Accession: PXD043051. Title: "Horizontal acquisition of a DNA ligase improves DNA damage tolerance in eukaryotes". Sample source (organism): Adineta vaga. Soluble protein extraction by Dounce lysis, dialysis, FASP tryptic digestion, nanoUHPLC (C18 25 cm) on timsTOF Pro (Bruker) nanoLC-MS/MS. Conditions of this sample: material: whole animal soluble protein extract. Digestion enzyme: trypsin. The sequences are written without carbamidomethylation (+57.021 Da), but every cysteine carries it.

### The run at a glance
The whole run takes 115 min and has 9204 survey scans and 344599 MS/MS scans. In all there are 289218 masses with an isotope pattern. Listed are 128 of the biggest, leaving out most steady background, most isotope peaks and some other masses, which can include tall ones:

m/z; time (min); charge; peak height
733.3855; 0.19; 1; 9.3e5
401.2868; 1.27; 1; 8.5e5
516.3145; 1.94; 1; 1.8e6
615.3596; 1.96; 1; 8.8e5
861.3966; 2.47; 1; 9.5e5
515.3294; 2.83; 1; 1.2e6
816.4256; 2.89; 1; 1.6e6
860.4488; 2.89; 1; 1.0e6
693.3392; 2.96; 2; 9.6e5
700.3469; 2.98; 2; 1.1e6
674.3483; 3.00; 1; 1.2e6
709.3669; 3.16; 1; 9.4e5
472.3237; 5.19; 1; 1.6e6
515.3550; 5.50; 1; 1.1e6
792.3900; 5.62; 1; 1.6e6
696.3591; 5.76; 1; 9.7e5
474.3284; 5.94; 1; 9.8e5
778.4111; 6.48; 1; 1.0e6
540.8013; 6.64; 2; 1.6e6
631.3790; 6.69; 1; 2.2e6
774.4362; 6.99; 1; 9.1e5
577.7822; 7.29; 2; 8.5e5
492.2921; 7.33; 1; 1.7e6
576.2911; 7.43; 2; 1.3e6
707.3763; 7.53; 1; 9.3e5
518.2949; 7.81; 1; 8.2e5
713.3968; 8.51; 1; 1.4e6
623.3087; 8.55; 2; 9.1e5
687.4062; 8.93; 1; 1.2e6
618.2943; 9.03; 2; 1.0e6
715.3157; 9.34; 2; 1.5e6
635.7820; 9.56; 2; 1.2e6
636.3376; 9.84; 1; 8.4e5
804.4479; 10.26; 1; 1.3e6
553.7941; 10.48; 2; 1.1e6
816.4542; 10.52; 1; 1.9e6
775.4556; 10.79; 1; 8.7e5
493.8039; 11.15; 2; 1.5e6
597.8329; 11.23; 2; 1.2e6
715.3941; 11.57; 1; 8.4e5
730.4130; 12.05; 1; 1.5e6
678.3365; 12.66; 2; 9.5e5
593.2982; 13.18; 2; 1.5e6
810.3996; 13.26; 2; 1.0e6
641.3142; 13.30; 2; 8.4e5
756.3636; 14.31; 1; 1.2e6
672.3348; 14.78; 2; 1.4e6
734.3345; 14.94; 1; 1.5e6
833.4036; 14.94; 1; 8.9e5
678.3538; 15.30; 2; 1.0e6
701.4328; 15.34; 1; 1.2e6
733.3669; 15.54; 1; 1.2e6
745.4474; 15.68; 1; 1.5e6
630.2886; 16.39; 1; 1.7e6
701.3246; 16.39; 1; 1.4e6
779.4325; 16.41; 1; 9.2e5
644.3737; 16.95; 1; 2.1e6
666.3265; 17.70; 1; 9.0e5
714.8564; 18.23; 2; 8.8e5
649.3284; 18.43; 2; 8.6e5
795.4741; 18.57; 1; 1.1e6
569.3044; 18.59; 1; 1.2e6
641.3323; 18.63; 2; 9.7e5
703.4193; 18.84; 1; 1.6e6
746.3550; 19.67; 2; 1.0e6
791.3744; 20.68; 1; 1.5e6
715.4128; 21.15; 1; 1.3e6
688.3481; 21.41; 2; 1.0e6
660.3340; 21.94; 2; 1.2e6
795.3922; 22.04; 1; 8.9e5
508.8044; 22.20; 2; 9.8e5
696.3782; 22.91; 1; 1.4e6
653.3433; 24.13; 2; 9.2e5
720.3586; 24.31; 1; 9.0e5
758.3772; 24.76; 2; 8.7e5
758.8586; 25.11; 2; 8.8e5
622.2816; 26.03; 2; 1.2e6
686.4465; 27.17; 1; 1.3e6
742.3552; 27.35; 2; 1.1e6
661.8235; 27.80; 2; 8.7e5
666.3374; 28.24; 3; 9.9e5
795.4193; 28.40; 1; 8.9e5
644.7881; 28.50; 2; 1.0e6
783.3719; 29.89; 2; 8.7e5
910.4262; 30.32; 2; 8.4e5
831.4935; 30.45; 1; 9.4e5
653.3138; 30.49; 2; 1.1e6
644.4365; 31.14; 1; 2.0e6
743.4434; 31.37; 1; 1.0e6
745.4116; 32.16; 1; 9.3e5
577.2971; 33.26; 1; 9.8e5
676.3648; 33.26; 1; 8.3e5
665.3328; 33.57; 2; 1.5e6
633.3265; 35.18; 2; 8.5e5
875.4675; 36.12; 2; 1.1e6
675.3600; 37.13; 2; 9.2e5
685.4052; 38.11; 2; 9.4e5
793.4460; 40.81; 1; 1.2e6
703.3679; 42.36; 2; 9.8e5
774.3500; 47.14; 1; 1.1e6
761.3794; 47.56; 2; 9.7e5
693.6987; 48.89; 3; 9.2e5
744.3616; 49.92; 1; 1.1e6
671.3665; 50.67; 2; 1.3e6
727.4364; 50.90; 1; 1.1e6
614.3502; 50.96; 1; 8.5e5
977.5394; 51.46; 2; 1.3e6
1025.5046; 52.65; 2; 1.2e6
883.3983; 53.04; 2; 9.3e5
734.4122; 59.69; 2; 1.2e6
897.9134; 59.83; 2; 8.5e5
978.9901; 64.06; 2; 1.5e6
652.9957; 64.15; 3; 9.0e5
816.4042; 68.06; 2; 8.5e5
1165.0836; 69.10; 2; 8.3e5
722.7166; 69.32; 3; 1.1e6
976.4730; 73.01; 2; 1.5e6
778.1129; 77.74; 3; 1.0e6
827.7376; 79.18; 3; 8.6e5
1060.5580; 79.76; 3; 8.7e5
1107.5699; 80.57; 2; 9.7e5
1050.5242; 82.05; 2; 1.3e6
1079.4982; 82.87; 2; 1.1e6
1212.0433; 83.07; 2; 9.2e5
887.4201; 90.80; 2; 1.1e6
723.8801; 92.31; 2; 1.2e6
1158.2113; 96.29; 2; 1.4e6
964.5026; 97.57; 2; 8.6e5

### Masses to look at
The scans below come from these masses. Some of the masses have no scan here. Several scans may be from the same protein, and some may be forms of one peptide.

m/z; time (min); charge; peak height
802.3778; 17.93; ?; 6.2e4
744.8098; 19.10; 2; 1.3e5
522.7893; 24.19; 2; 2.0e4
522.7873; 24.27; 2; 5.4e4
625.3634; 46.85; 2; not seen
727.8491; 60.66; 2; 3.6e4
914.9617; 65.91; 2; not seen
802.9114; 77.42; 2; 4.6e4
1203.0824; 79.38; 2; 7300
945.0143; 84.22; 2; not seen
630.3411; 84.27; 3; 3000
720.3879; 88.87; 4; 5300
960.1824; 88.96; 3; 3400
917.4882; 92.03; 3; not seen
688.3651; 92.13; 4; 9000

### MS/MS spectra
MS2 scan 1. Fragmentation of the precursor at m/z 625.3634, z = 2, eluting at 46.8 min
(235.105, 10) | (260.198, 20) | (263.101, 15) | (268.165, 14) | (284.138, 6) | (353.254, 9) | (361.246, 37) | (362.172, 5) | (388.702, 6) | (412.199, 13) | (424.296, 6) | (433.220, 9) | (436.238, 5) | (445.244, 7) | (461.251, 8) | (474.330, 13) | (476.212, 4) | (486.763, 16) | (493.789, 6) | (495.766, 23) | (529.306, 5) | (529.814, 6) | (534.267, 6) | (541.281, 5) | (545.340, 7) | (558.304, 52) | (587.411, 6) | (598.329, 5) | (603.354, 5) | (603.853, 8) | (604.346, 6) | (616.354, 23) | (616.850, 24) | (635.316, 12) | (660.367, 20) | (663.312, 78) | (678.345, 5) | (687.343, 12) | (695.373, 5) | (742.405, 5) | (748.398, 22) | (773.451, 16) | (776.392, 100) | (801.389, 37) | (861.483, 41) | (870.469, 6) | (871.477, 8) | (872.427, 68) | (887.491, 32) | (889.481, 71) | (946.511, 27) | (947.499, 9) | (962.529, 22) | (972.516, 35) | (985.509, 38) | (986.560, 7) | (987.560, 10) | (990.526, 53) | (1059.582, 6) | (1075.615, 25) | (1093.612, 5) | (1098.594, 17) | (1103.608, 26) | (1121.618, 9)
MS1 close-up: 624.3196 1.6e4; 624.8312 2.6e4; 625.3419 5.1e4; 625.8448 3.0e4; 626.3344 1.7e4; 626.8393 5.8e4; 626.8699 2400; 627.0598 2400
Top candidate: RFETELITLK, probability 0.99
Protein: Calcyclin-binding protein (OKA104_LOCUS5730, A0A815AXE3, Adineta steineri)
Interpreted peaks:
m/z 260.20: y2
m/z 361.25: y3
m/z 388.70: b6++
m/z 433.22: b3
m/z 436.24: b7-H2O++
m/z 445.24: b7++
m/z 474.33: y4
m/z 486.76: b8-H2O++
m/z 495.77: b8++
m/z 534.27: b4
m/z 587.41: y5
m/z 616.35: p-H2O++
m/z 616.85: p-NH3++
m/z 635.32: a5
m/z 663.31: b5
m/z 748.40: a6
m/z 776.39: b6
m/z 861.48: a7
m/z 871.48: b7-H2O
m/z 889.48: b7
m/z 962.53: a8
m/z 972.52: b8-H2O
m/z 990.53: b8
m/z 1075.62: y9-H2O
m/z 1093.61: y9
m/z 1103.61: b9

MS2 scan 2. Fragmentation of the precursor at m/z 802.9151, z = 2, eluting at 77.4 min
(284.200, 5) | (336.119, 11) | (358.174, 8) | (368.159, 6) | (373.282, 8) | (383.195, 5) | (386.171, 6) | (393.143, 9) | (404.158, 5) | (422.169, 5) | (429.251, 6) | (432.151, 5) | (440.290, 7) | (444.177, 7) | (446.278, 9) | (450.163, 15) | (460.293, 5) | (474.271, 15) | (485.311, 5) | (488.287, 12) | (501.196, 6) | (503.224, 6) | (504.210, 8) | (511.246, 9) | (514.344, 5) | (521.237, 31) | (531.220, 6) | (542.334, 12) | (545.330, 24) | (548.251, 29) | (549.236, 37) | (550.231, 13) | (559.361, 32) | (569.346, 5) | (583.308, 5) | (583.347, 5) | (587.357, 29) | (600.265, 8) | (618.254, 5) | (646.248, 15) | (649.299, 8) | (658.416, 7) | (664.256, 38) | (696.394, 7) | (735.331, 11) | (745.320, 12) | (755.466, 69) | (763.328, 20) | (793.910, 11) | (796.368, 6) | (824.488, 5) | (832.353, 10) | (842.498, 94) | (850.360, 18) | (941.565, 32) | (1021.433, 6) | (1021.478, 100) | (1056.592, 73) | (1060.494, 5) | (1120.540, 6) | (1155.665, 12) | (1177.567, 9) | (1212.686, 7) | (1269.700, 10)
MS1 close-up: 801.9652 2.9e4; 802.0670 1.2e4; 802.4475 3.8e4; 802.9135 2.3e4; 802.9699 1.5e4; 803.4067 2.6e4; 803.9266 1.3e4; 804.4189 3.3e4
Top candidate: YGDGGVDVSPIGDLLK, probability 0.75; something unlisted, probability 0.25
Interpreted peaks:
m/z 336.12: b3
m/z 373.28: y3
m/z 383.20: int PIGD
m/z 393.14: b4
m/z 422.17: a5
m/z 432.15: b5-H2O
m/z 450.16: b5
m/z 521.24: a6
m/z 531.22: b6-H2O
m/z 545.33: y5
m/z 549.24: b6
m/z 646.25: b7-H2O
m/z 658.42: y6
m/z 664.26: b7
m/z 735.33: a8
m/z 745.32: b8-H2O
m/z 755.47: y7
m/z 763.33: b8
m/z 793.91: p-H2O++
m/z 824.49: y8-H2O
m/z 832.35: b9-H2O
m/z 842.50: y8
m/z 850.36: b9
m/z 941.57: y9
m/z 1056.59: y10
m/z 1060.49: b11
m/z 1155.67: y11
m/z 1212.69: y12
m/z 1269.70: y13

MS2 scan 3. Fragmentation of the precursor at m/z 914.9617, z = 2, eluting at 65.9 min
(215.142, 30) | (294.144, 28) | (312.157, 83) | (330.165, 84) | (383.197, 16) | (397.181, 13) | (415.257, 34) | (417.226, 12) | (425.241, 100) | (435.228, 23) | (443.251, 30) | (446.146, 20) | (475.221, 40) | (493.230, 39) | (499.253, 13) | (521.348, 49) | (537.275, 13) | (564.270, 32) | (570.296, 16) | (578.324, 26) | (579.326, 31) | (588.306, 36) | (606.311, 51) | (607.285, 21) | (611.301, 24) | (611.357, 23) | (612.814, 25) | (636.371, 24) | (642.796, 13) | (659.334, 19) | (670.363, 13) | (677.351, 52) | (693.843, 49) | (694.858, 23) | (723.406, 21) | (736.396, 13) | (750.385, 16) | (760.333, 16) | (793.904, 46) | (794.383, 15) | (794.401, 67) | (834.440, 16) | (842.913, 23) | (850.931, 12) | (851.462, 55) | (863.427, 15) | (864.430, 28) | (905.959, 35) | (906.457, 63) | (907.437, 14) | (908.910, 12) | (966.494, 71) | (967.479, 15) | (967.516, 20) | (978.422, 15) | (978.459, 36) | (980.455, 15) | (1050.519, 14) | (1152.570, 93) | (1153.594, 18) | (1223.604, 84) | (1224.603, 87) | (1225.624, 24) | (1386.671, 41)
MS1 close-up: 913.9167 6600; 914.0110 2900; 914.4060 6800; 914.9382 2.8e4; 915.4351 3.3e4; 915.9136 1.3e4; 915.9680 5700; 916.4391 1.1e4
Top candidate: EISLYAWDQSDKFVK, probability 0.99
Protein: Calcyclin-binding protein (OKA104_LOCUS5730, A0A815AXE3, Adineta steineri)
Interpreted peaks:
m/z 215.14: a2
m/z 312.16: b3-H2O
m/z 330.17: b3
m/z 415.26: a4
m/z 417.23: y7-H2O++
m/z 425.24: b4-H2O
m/z 435.23: int SLYA
m/z 443.25: b4
m/z 521.35: y4
m/z 578.32: a5
m/z 588.31: b5-H2O
m/z 606.31: b5
m/z 636.37: y5
m/z 659.33: b6-H2O
m/z 677.35: b6
m/z 693.84: y11++
m/z 723.41: y6
m/z 750.39: y12++
m/z 793.90: y13++
m/z 794.40: y13++ 13C
m/z 834.44: y7-NH3
m/z 851.46: y7
m/z 863.43: b7
m/z 905.96: p-H2O++
m/z 906.46: p-NH3++
m/z 966.49: y8
m/z 978.46: b8
m/z 1152.57: y9
m/z 1223.60: y10
m/z 1224.60: y10 13C
m/z 1386.67: y11

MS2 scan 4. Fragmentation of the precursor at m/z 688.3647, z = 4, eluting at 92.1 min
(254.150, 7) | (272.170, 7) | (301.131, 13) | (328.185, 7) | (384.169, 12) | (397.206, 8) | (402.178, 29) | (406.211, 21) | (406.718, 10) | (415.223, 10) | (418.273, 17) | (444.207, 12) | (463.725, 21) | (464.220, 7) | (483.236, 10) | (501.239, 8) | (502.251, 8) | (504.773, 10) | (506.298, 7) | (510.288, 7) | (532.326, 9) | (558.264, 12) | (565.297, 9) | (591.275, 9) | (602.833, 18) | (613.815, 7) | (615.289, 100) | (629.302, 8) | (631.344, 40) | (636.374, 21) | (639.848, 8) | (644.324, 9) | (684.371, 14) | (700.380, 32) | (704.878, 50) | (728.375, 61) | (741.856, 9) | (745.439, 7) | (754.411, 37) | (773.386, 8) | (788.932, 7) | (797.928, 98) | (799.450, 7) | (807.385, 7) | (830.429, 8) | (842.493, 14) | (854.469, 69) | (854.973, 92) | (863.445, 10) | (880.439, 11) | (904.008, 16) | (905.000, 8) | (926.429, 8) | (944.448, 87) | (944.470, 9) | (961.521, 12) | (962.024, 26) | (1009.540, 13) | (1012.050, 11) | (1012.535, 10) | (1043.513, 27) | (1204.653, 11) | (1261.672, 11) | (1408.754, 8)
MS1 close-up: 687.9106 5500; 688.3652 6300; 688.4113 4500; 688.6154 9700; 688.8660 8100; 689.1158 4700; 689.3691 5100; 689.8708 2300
Top candidate: no confident match

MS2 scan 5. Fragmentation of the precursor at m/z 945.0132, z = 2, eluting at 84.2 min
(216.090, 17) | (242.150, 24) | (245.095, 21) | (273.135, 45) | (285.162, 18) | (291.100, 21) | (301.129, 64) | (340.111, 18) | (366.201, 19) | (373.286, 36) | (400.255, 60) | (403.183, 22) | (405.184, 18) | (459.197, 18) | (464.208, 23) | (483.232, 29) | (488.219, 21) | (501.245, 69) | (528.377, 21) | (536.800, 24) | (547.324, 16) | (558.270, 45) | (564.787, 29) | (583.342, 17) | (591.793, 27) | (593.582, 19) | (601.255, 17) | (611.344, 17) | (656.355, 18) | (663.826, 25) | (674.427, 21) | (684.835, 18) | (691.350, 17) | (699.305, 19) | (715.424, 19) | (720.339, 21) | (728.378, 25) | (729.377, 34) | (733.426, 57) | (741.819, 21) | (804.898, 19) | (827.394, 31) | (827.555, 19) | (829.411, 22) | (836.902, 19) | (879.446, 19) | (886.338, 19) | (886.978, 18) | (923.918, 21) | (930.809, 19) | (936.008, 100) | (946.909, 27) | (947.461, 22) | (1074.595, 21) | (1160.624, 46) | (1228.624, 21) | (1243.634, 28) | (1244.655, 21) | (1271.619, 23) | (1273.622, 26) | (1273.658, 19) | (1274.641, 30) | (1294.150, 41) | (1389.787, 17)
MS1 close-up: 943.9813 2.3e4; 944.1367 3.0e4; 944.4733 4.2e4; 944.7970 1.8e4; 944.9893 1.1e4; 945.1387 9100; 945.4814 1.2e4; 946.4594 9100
Top candidate: HYTVGGLTDVLSVFGPVK, probability 0.99
Protein: Proteasome subunit alpha type-1 (EDS130_LOCUS2478, A0A813W0Y1, Adineta ricciae)
Interpreted peaks:
m/z 273.14: a2
m/z 301.13: b2
m/z 400.26: y4
m/z 483.23: b4-H2O
m/z 501.25: b4
m/z 547.32: y5
m/z 558.27: b5
m/z 715.42: y7-H2O
m/z 728.38: b7
m/z 733.43: y7
m/z 829.41: b8
m/z 936.01: p-H2O++
m/z 1243.63: b12

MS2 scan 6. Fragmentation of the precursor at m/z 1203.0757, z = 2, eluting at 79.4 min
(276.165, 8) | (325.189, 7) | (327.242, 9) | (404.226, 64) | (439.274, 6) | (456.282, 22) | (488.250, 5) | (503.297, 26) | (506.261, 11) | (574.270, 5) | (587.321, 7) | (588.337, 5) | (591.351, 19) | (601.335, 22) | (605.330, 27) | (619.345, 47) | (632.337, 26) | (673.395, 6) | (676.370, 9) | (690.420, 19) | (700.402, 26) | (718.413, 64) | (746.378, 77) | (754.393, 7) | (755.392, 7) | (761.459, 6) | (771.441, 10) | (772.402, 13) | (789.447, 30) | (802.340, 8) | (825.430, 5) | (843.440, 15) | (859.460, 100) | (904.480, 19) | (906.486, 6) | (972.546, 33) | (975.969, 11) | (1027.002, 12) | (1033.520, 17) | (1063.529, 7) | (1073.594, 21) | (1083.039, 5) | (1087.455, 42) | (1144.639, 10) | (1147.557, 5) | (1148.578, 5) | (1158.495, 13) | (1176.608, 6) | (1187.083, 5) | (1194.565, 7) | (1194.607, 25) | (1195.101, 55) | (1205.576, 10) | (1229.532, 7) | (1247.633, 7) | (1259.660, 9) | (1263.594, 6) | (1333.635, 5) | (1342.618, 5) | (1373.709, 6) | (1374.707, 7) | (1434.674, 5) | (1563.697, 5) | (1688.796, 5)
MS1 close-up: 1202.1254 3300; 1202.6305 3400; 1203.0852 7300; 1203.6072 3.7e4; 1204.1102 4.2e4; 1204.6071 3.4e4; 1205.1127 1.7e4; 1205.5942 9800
Top candidate: VVNICSVAGYLAAPGM[+15.9949]ASYCASK, probability 0.90
Protein: Uncharacterized protein (XAT740_LOCUS34449, A0A815LFY0, Adineta ricciae)
Interpreted peaks:
m/z 754.39: b7-H2O
m/z 772.40: b7
m/z 825.43: b8-H2O
m/z 843.44: b8
m/z 1063.53: b10
m/z 1087.46: y10
m/z 1158.50: y11
m/z 1176.61: b11
m/z 1194.57: p-NH3++
m/z 1229.53: y12
m/z 1247.63: b12
m/z 1342.62: y13

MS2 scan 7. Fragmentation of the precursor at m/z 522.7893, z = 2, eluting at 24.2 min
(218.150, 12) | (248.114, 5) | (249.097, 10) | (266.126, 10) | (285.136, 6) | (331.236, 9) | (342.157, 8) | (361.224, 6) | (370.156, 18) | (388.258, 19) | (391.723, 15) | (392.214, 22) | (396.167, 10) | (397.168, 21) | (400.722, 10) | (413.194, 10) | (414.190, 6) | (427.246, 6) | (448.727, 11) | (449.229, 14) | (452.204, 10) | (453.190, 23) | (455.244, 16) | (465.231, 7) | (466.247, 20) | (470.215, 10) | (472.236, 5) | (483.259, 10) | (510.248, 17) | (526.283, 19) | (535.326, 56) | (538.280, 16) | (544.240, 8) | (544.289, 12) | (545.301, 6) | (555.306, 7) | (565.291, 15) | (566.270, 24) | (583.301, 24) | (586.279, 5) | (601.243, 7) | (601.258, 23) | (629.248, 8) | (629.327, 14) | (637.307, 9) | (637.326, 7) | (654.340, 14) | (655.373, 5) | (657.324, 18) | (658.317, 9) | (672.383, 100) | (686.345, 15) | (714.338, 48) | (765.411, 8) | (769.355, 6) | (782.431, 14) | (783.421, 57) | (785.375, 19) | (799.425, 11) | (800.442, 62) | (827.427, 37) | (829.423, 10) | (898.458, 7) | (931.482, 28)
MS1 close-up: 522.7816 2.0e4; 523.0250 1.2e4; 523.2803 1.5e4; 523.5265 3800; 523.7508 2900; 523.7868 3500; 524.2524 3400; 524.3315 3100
Top candidate: LMQHFGIAK, probability 0.99
Protein: Proteasome subunit alpha type-1 (EDS130_LOCUS2478, A0A813W0Y1, Adineta ricciae)
Interpreted peaks:
m/z 218.15: y2
m/z 266.13: int QH
m/z 285.14: int HF
m/z 331.24: y3
m/z 342.16: int HFG
m/z 388.26: y4
m/z 392.21: y7-NH3++
m/z 397.17: int MQH
m/z 400.72: y7++
m/z 413.19: int QHF
m/z 455.24: int HFGI
m/z 466.25: y8++
m/z 470.22: int QHFG
m/z 510.25: b4
m/z 535.33: y5
m/z 629.33: a5
m/z 657.32: b5
m/z 672.38: y6
m/z 686.35: a6
m/z 714.34: b6
m/z 783.42: y7-NH3
m/z 799.43: a7
m/z 800.44: y7
m/z 827.43: b7
m/z 898.46: b8
m/z 931.48: y8

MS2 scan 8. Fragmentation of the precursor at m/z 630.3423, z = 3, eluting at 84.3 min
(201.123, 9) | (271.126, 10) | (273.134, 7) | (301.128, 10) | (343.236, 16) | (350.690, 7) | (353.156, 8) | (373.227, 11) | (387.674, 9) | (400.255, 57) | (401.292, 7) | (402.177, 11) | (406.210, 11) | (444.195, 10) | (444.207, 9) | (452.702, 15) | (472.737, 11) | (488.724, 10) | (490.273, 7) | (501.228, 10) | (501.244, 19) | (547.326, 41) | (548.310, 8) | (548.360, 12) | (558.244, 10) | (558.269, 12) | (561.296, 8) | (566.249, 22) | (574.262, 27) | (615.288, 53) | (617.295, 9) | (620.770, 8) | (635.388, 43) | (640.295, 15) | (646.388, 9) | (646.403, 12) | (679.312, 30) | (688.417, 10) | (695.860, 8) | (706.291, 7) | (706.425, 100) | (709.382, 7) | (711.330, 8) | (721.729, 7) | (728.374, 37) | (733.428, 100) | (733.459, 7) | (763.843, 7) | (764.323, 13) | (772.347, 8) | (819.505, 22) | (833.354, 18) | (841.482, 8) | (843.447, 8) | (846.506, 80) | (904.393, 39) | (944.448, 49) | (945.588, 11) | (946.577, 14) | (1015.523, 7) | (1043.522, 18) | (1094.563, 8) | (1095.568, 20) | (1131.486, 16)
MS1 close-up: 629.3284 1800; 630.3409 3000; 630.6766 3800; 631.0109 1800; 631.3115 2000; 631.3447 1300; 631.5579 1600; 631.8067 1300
Same neutral mass as scan 5, in a different charge state and at about the same time. The peaks in common include that scan's b2, b4, b5, b7, y4, y5 and y7.
Top candidate: HYTVGGLTDVLSVFGPVK, probability 0.99
Protein: Proteasome subunit alpha type-1 (EDS130_LOCUS2478, A0A813W0Y1, Adineta ricciae)
Interpreted peaks:
m/z 201.12: int TV
m/z 273.13: a2
m/z 301.13: b2
m/z 343.24: y3
m/z 400.26: y4
m/z 402.18: b3
m/z 406.21: b8-H2O++
m/z 472.74: b9++
m/z 501.24: b4
m/z 547.33: y5
m/z 558.27: b5
m/z 615.29: b6
m/z 646.39: y6
m/z 728.37: b7
m/z 733.43: y7
m/z 846.51: y8
m/z 944.45: b9
m/z 945.59: y9
m/z 1015.52: a10
m/z 1043.52: b10
Probable second peptide in the scan: SGHAVHEDAPEQVAECIASFLVR, charge 4, m/z 631.31; its peaks: b4 353.16, b8 833.35, b9 904.39, y9 1094.56

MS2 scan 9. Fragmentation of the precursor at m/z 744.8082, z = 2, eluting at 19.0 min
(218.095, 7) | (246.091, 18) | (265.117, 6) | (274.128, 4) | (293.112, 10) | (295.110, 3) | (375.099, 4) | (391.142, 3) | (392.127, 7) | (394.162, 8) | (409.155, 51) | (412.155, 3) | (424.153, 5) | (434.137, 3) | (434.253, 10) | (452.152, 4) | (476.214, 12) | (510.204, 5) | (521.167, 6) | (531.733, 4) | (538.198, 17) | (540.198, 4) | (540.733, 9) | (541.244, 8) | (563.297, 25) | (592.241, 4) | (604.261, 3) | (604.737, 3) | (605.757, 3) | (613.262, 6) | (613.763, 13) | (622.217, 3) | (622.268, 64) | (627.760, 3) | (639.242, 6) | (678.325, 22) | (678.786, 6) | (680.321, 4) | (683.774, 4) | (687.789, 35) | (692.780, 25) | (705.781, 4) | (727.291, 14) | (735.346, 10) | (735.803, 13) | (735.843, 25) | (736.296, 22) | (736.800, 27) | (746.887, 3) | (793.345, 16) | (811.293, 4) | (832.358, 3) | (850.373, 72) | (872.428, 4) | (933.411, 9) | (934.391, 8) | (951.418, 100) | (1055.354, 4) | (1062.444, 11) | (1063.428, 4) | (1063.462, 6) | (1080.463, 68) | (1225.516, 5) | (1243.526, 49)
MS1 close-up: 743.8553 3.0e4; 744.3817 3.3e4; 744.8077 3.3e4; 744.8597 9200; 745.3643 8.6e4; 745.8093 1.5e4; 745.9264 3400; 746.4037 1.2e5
Top candidate: NMYETGDDEMKR, probability 0.99
Protein: Calcyclin-binding protein (OKA104_LOCUS5730, A0A815AXE3, Adineta steineri)
Interpreted peaks:
m/z 218.10: a2
m/z 246.09: b2
m/z 265.12: int YE-CO
m/z 293.11: int YE
m/z 295.11: int MY
m/z 391.14: b3-H2O
m/z 392.13: b3-NH3
m/z 394.16: int YET
m/z 409.16: b3
m/z 424.15: int MYE
m/z 434.25: y3
m/z 476.21: y8++
m/z 510.20: a4
m/z 521.17: b4-NH3
m/z 531.73: y9-H2O++
m/z 538.20: b4
m/z 540.73: y9++
m/z 563.30: y4
m/z 613.26: y10-H2O++
m/z 613.76: y10-NH3++
m/z 622.22: b5-NH3
m/z 622.27: y10++
m/z 639.24: b5
m/z 678.33: y5
m/z 678.79: y11-H2O++
m/z 687.79: y11++
m/z 735.80: p-H2O++
m/z 736.30: p-NH3++
m/z 736.80: p-NH3++ 13C
m/z 793.35: y6
m/z 811.29: b7
m/z 832.36: y7-H2O
m/z 850.37: y7
m/z 933.41: y8-H2O
m/z 934.39: y8-NH3
m/z 951.42: y8
m/z 1055.35: b9
m/z 1062.44: y9-H2O
m/z 1063.43: y9-NH3
m/z 1080.46: y9
m/z 1225.52: y10-H2O
m/z 1243.53: y10

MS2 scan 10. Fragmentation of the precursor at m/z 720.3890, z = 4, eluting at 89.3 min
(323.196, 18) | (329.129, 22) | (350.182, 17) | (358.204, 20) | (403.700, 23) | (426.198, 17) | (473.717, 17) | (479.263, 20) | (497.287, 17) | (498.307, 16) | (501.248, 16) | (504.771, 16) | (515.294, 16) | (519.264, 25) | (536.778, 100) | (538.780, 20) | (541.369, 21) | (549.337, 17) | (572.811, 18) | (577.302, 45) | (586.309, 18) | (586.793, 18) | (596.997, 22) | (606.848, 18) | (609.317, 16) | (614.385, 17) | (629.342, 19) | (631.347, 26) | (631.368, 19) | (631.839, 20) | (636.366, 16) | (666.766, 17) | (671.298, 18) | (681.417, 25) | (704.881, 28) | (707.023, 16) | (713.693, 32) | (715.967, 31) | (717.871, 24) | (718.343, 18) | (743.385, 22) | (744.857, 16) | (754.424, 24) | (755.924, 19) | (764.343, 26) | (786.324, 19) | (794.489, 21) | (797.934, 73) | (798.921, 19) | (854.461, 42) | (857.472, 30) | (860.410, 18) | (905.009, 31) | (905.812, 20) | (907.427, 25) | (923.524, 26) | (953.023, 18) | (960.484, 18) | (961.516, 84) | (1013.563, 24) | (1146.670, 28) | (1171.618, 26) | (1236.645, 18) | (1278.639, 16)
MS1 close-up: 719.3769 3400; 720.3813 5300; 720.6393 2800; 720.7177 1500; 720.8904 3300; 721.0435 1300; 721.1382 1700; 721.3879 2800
Top candidate: KHYTVGGLTDVLSVFGPVKD[+14.0157]DFATLGK, probability 0.15; KHYTVGGLTDVLSVFGPVKDD[+14.0157]FATLGK, probability 0.15; something unlisted, probability 0.70
Protein: Proteasome subunit alpha type-1 (EDS130_LOCUS2478, A0A813W0Y1, Adineta ricciae), if the peptide is right
Interpreted peaks (top candidate):
m/z 479.26: b9++
m/z 501.25: int HYTV
m/z 504.77: y9++
m/z 536.78: b10++
m/z 577.30: b11-H2O++
m/z 586.31: b11++
m/z 629.34: b5
m/z 631.35: y12++
m/z 636.37: y6
m/z 704.88: y13++
m/z 743.39: b7
m/z 754.42: y14++
m/z 797.93: y15++
m/z 854.46: y16++
m/z 961.52: y18++
m/z 1171.62: b11

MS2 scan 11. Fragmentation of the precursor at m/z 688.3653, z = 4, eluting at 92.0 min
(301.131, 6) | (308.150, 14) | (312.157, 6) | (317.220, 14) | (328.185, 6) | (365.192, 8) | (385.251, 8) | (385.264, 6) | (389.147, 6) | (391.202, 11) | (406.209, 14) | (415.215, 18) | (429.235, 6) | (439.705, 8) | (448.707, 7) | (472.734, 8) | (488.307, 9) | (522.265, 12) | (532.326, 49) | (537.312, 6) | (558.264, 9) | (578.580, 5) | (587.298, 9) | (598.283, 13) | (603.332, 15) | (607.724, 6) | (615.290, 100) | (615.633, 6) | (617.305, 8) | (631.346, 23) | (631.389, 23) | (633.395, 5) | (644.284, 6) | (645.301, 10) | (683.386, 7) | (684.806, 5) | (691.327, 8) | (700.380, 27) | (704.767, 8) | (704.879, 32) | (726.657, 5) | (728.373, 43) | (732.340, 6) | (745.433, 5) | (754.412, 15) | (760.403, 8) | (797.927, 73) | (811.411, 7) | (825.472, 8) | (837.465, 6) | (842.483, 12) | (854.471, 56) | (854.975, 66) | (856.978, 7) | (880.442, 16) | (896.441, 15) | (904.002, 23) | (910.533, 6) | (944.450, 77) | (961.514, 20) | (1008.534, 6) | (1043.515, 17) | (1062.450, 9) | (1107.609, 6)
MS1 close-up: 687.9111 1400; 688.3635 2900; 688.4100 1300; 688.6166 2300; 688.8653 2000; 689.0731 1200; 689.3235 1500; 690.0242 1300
Top candidate: not identified

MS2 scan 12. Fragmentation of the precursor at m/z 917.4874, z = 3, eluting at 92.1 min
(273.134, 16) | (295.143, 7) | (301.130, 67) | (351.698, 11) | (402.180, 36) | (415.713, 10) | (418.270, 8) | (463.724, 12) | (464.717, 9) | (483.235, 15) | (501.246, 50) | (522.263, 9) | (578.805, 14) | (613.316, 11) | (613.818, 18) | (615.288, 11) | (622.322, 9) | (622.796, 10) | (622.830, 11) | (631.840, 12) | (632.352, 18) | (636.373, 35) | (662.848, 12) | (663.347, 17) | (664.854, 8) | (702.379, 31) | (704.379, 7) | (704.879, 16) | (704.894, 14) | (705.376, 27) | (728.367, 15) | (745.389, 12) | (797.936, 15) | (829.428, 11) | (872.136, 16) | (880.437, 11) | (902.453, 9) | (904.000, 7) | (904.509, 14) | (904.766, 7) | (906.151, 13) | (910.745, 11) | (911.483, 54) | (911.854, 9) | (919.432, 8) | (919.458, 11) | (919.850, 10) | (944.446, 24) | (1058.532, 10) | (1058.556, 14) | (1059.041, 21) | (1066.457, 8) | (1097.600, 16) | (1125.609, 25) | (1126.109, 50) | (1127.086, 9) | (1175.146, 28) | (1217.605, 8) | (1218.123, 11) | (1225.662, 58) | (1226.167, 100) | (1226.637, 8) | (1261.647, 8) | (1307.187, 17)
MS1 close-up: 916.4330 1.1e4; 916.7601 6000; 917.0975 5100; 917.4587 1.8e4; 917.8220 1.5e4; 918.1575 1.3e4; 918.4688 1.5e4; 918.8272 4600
Top candidate: no reliable match

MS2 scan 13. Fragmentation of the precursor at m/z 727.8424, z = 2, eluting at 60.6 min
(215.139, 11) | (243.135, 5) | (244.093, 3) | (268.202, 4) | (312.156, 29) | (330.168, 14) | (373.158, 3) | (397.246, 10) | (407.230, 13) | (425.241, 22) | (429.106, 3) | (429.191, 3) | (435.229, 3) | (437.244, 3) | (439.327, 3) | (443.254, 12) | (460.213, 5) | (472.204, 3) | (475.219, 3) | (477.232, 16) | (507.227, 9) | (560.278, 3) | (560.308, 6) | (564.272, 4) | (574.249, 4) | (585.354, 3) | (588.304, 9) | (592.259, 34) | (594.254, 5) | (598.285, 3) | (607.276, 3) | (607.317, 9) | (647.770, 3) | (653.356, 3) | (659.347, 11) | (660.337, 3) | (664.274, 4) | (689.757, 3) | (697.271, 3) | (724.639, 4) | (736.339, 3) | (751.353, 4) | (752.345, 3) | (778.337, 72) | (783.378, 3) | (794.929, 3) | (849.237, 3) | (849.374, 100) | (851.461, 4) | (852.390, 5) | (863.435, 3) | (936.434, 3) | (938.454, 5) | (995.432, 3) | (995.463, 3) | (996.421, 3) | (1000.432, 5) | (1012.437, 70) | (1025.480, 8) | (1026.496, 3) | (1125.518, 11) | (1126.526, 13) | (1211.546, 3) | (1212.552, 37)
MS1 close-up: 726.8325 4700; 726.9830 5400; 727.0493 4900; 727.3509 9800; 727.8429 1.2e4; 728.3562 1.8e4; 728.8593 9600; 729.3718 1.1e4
Compared with scan 3, this peptide measures about 374.24 Da lighter. The peaks in common include that scan's b3, b4 and b7. Shifted by that mass: scan 3's y7 to 477.23 (y4 here), y8 to 592.26 (y5 here), y9 to 778.34 (y6 here), y10 to 849.37 (y7 here), y11 to 1012.44 (y8 here).
Top candidate: EISLYAWDQSDK, probability 0.99
Protein: Calcyclin-binding protein (OKA104_LOCUS5730, A0A815AXE3, Adineta steineri)
Interpreted peaks:
m/z 215.14: a2
m/z 243.14: b2
m/z 244.09: int DQ
m/z 312.16: b3-H2O
m/z 330.17: b3
m/z 425.24: b4-H2O
m/z 443.25: b4
m/z 477.23: y4
m/z 574.25: y5-H2O
m/z 588.30: b5-H2O
m/z 592.26: y5
m/z 659.35: b6-H2O
m/z 778.34: y6
m/z 849.37: y7
m/z 863.44: b7
m/z 1012.44: y8
m/z 1125.52: y9
m/z 1126.53: y9 13C
m/z 1212.55: y10

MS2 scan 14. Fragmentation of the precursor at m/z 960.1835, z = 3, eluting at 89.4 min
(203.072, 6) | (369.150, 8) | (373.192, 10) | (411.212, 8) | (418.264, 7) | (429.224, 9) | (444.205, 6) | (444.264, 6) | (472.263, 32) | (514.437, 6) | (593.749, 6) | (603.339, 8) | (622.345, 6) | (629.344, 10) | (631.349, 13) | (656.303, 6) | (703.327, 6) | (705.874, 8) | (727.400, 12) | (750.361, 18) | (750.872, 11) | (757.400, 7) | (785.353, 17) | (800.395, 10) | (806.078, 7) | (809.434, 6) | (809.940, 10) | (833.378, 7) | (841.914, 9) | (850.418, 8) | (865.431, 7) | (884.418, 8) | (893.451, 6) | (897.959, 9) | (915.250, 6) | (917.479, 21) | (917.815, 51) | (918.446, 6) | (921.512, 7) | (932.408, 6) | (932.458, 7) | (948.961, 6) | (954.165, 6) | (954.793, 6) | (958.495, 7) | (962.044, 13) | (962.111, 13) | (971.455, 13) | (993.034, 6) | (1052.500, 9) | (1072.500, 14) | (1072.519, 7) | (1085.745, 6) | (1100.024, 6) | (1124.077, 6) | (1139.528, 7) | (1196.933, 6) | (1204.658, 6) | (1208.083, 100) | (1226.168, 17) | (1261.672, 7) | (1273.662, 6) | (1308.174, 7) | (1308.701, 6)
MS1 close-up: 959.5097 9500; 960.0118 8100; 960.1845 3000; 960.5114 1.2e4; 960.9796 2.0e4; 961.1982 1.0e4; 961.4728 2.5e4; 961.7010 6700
Top candidate: KHYTVGGLTDVLSVFGPVKD[+14.0157]DFATLGK, probability 0.15; KHYTVGGLTDVLSVFGPVKDD[+14.0157]FATLGK, probability 0.15; something unlisted, probability 0.70
Protein: Proteasome subunit alpha type-1 (EDS130_LOCUS2478, A0A813W0Y1, Adineta ricciae), if the peptide is right
Interpreted peaks (top candidate):
m/z 411.21: b3-H2O
m/z 418.26: y4
m/z 429.22: b3
m/z 622.35: y12-H2O++
m/z 629.34: b5
m/z 631.35: y12++
m/z 727.40: b14-NH3++
m/z 809.43: b15++
m/z 809.94: b15++ 13C
m/z 917.48: y26+++
m/z 917.82: y26+++ 13C
m/z 954.17: p-H2O+++
m/z 1204.66: y11
m/z 1261.67: y12

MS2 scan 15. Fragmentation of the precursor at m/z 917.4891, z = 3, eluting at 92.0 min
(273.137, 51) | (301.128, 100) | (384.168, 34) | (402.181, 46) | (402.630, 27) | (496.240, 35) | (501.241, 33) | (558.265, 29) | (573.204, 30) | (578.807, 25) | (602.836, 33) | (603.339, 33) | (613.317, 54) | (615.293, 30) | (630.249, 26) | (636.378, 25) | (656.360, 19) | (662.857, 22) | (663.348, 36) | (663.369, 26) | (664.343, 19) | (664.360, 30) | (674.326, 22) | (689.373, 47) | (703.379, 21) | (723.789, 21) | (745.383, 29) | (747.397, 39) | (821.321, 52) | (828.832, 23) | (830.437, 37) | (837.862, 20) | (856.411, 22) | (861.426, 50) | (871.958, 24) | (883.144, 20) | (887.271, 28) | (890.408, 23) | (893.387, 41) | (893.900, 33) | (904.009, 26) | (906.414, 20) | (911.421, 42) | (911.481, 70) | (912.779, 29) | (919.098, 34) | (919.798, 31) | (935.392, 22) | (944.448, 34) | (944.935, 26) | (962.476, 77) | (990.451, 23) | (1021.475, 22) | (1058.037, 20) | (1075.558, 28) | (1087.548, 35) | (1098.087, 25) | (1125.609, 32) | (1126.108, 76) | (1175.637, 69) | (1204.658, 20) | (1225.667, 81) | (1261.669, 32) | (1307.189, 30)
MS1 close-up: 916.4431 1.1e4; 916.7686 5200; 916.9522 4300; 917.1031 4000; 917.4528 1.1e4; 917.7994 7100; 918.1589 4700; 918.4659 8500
Top candidate: HYTVGGLTDVLSVFGPVKDD[+14.0157]FATLGK, probability 0.20; HYTVGGLTDVLSVFGPVKD[+14.0157]DFATLGK, probability 0.15; something unlisted, probability 0.65
Protein: Proteasome subunit alpha type-1 (EDS130_LOCUS2478, A0A813W0Y1, Adineta ricciae), if the peptide is right
Interpreted peaks (top candidate):
m/z 273.14: a2
m/z 301.13: b2
m/z 384.17: b3-H2O
m/z 402.18: b3
m/z 501.24: b4
m/z 558.27: b5
m/z 578.81: b11++
m/z 602.84: y11++
m/z 603.34: y11++ 13C
m/z 613.32: b12-H2O++
m/z 615.29: b6
m/z 636.38: y6
m/z 662.86: b13-H2O++
m/z 745.38: b14++
m/z 747.40: y7-H2O
m/z 871.96: b17++
m/z 904.01: y17++
m/z 911.48: p-H2O+++
m/z 944.45: b9
m/z 1058.04: b20++
m/z 1125.61: y22++
m/z 1126.11: y22++ 13C
m/z 1204.66: y11
m/z 1225.67: y24++
m/z 1261.67: y12
m/z 1307.19: y25++

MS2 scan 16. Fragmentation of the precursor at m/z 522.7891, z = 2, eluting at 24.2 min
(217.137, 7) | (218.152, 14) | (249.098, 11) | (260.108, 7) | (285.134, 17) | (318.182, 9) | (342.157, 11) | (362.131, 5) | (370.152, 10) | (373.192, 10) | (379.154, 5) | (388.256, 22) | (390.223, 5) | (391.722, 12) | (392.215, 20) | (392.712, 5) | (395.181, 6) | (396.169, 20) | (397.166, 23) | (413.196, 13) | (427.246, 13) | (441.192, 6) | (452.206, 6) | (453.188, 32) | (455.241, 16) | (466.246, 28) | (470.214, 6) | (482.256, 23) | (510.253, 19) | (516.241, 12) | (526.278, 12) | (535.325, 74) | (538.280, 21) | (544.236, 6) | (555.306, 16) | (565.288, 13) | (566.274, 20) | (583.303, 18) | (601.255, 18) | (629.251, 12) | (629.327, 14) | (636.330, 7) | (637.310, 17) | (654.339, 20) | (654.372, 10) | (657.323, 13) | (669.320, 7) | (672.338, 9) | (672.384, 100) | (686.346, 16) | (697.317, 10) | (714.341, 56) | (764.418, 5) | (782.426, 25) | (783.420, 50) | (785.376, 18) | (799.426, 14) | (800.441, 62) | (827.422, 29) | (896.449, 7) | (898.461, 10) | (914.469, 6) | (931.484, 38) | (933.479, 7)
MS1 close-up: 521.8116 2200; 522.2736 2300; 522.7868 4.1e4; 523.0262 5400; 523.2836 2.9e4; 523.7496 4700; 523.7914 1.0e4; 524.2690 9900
Same precursor as scan 7 and at about the same time. The peaks in common include scan 7's b8, y2, y4, y5, y6, y7, y8 and y8++.
Top candidate: LMQHFGIAK, probability 0.99
Protein: Proteasome subunit alpha type-1 (EDS130_LOCUS2478, A0A813W0Y1, Adineta ricciae)
Interpreted peaks:
m/z 217.14: a2
m/z 218.15: y2
m/z 260.11: int MQ
m/z 285.13: int HF
m/z 318.18: int FGI
m/z 342.16: int HFG
m/z 373.19: b3
m/z 388.26: y4
m/z 392.22: y7-NH3++
m/z 397.17: int MQH
m/z 413.20: int QHF
m/z 455.24: int HFGI
m/z 466.25: y8++
m/z 470.21: int QHFG
m/z 482.26: a4
m/z 510.25: b4
m/z 535.33: y5
m/z 544.24: int MQHF
m/z 629.33: a5
m/z 657.32: b5
m/z 672.38: y6
m/z 686.35: a6
m/z 697.32: b6-NH3
m/z 714.34: b6
m/z 783.42: y7-NH3
m/z 799.43: a7
m/z 800.44: y7
m/z 827.42: b7
m/z 898.46: b8
m/z 931.48: y8

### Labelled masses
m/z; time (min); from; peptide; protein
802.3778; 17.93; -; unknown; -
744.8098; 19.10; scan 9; NMYETGDDEMKR; Calcyclin-binding protein (A0A815AXE3)
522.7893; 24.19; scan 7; LMQHFGIAK; Proteasome subunit alpha type-1 (A0A813W0Y1)
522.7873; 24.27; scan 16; LMQHFGIAK; Proteasome subunit alpha type-1 (A0A813W0Y1)
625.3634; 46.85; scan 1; RFETELITLK; Calcyclin-binding protein (A0A815AXE3)
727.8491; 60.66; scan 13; EISLYAWDQSDK; Calcyclin-binding protein (A0A815AXE3)
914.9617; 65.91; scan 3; EISLYAWDQSDKFVK; Calcyclin-binding protein (A0A815AXE3)
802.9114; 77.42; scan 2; YGDGGVDVSPIGDLLK (uncertain); -
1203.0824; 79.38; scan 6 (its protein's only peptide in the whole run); VVNICSVAGYLAAPGM[+15.9949]ASYCASK; Uncharacterized protein (A0A815LFY0) (rests on one peptide)
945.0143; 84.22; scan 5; HYTVGGLTDVLSVFGPVK; Proteasome subunit alpha type-1 (A0A813W0Y1)
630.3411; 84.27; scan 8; HYTVGGLTDVLSVFGPVK; Proteasome subunit alpha type-1 (A0A813W0Y1)
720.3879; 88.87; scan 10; KHYTVGGLTDVLSVFGPVKD[+14.0157]DFATLGK (only a guess); Proteasome subunit alpha type-1 (A0A813W0Y1), if the peptide is right
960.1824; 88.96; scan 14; KHYTVGGLTDVLSVFGPVKD[+14.0157]DFATLGK (only a guess); Proteasome subunit alpha type-1 (A0A813W0Y1), if the peptide is right
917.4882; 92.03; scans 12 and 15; HYTVGGLTDVLSVFGPVKDD[+14.0157]FATLGK (only a guess); Proteasome subunit alpha type-1 (A0A813W0Y1), if the peptide is right
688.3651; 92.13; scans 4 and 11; unknown; -

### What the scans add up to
- Scans 1, 3, 9 and 13: 4 peptides of Calcyclin-binding protein (OKA104_LOCUS5730, A0A815AXE3, Adineta steineri). These scans cover residues 40-49, 83-97 and 206-217 of its 246 residues.
- Scans 5, 7, 8 and 16: 2 peptides of Proteasome subunit alpha type-1 (EDS130_LOCUS2478, A0A813W0Y1, Adineta ricciae). These scans cover residues 310-318 and 413-430 of its 558 residues. Scans 10, 14 and 15 may belong here too.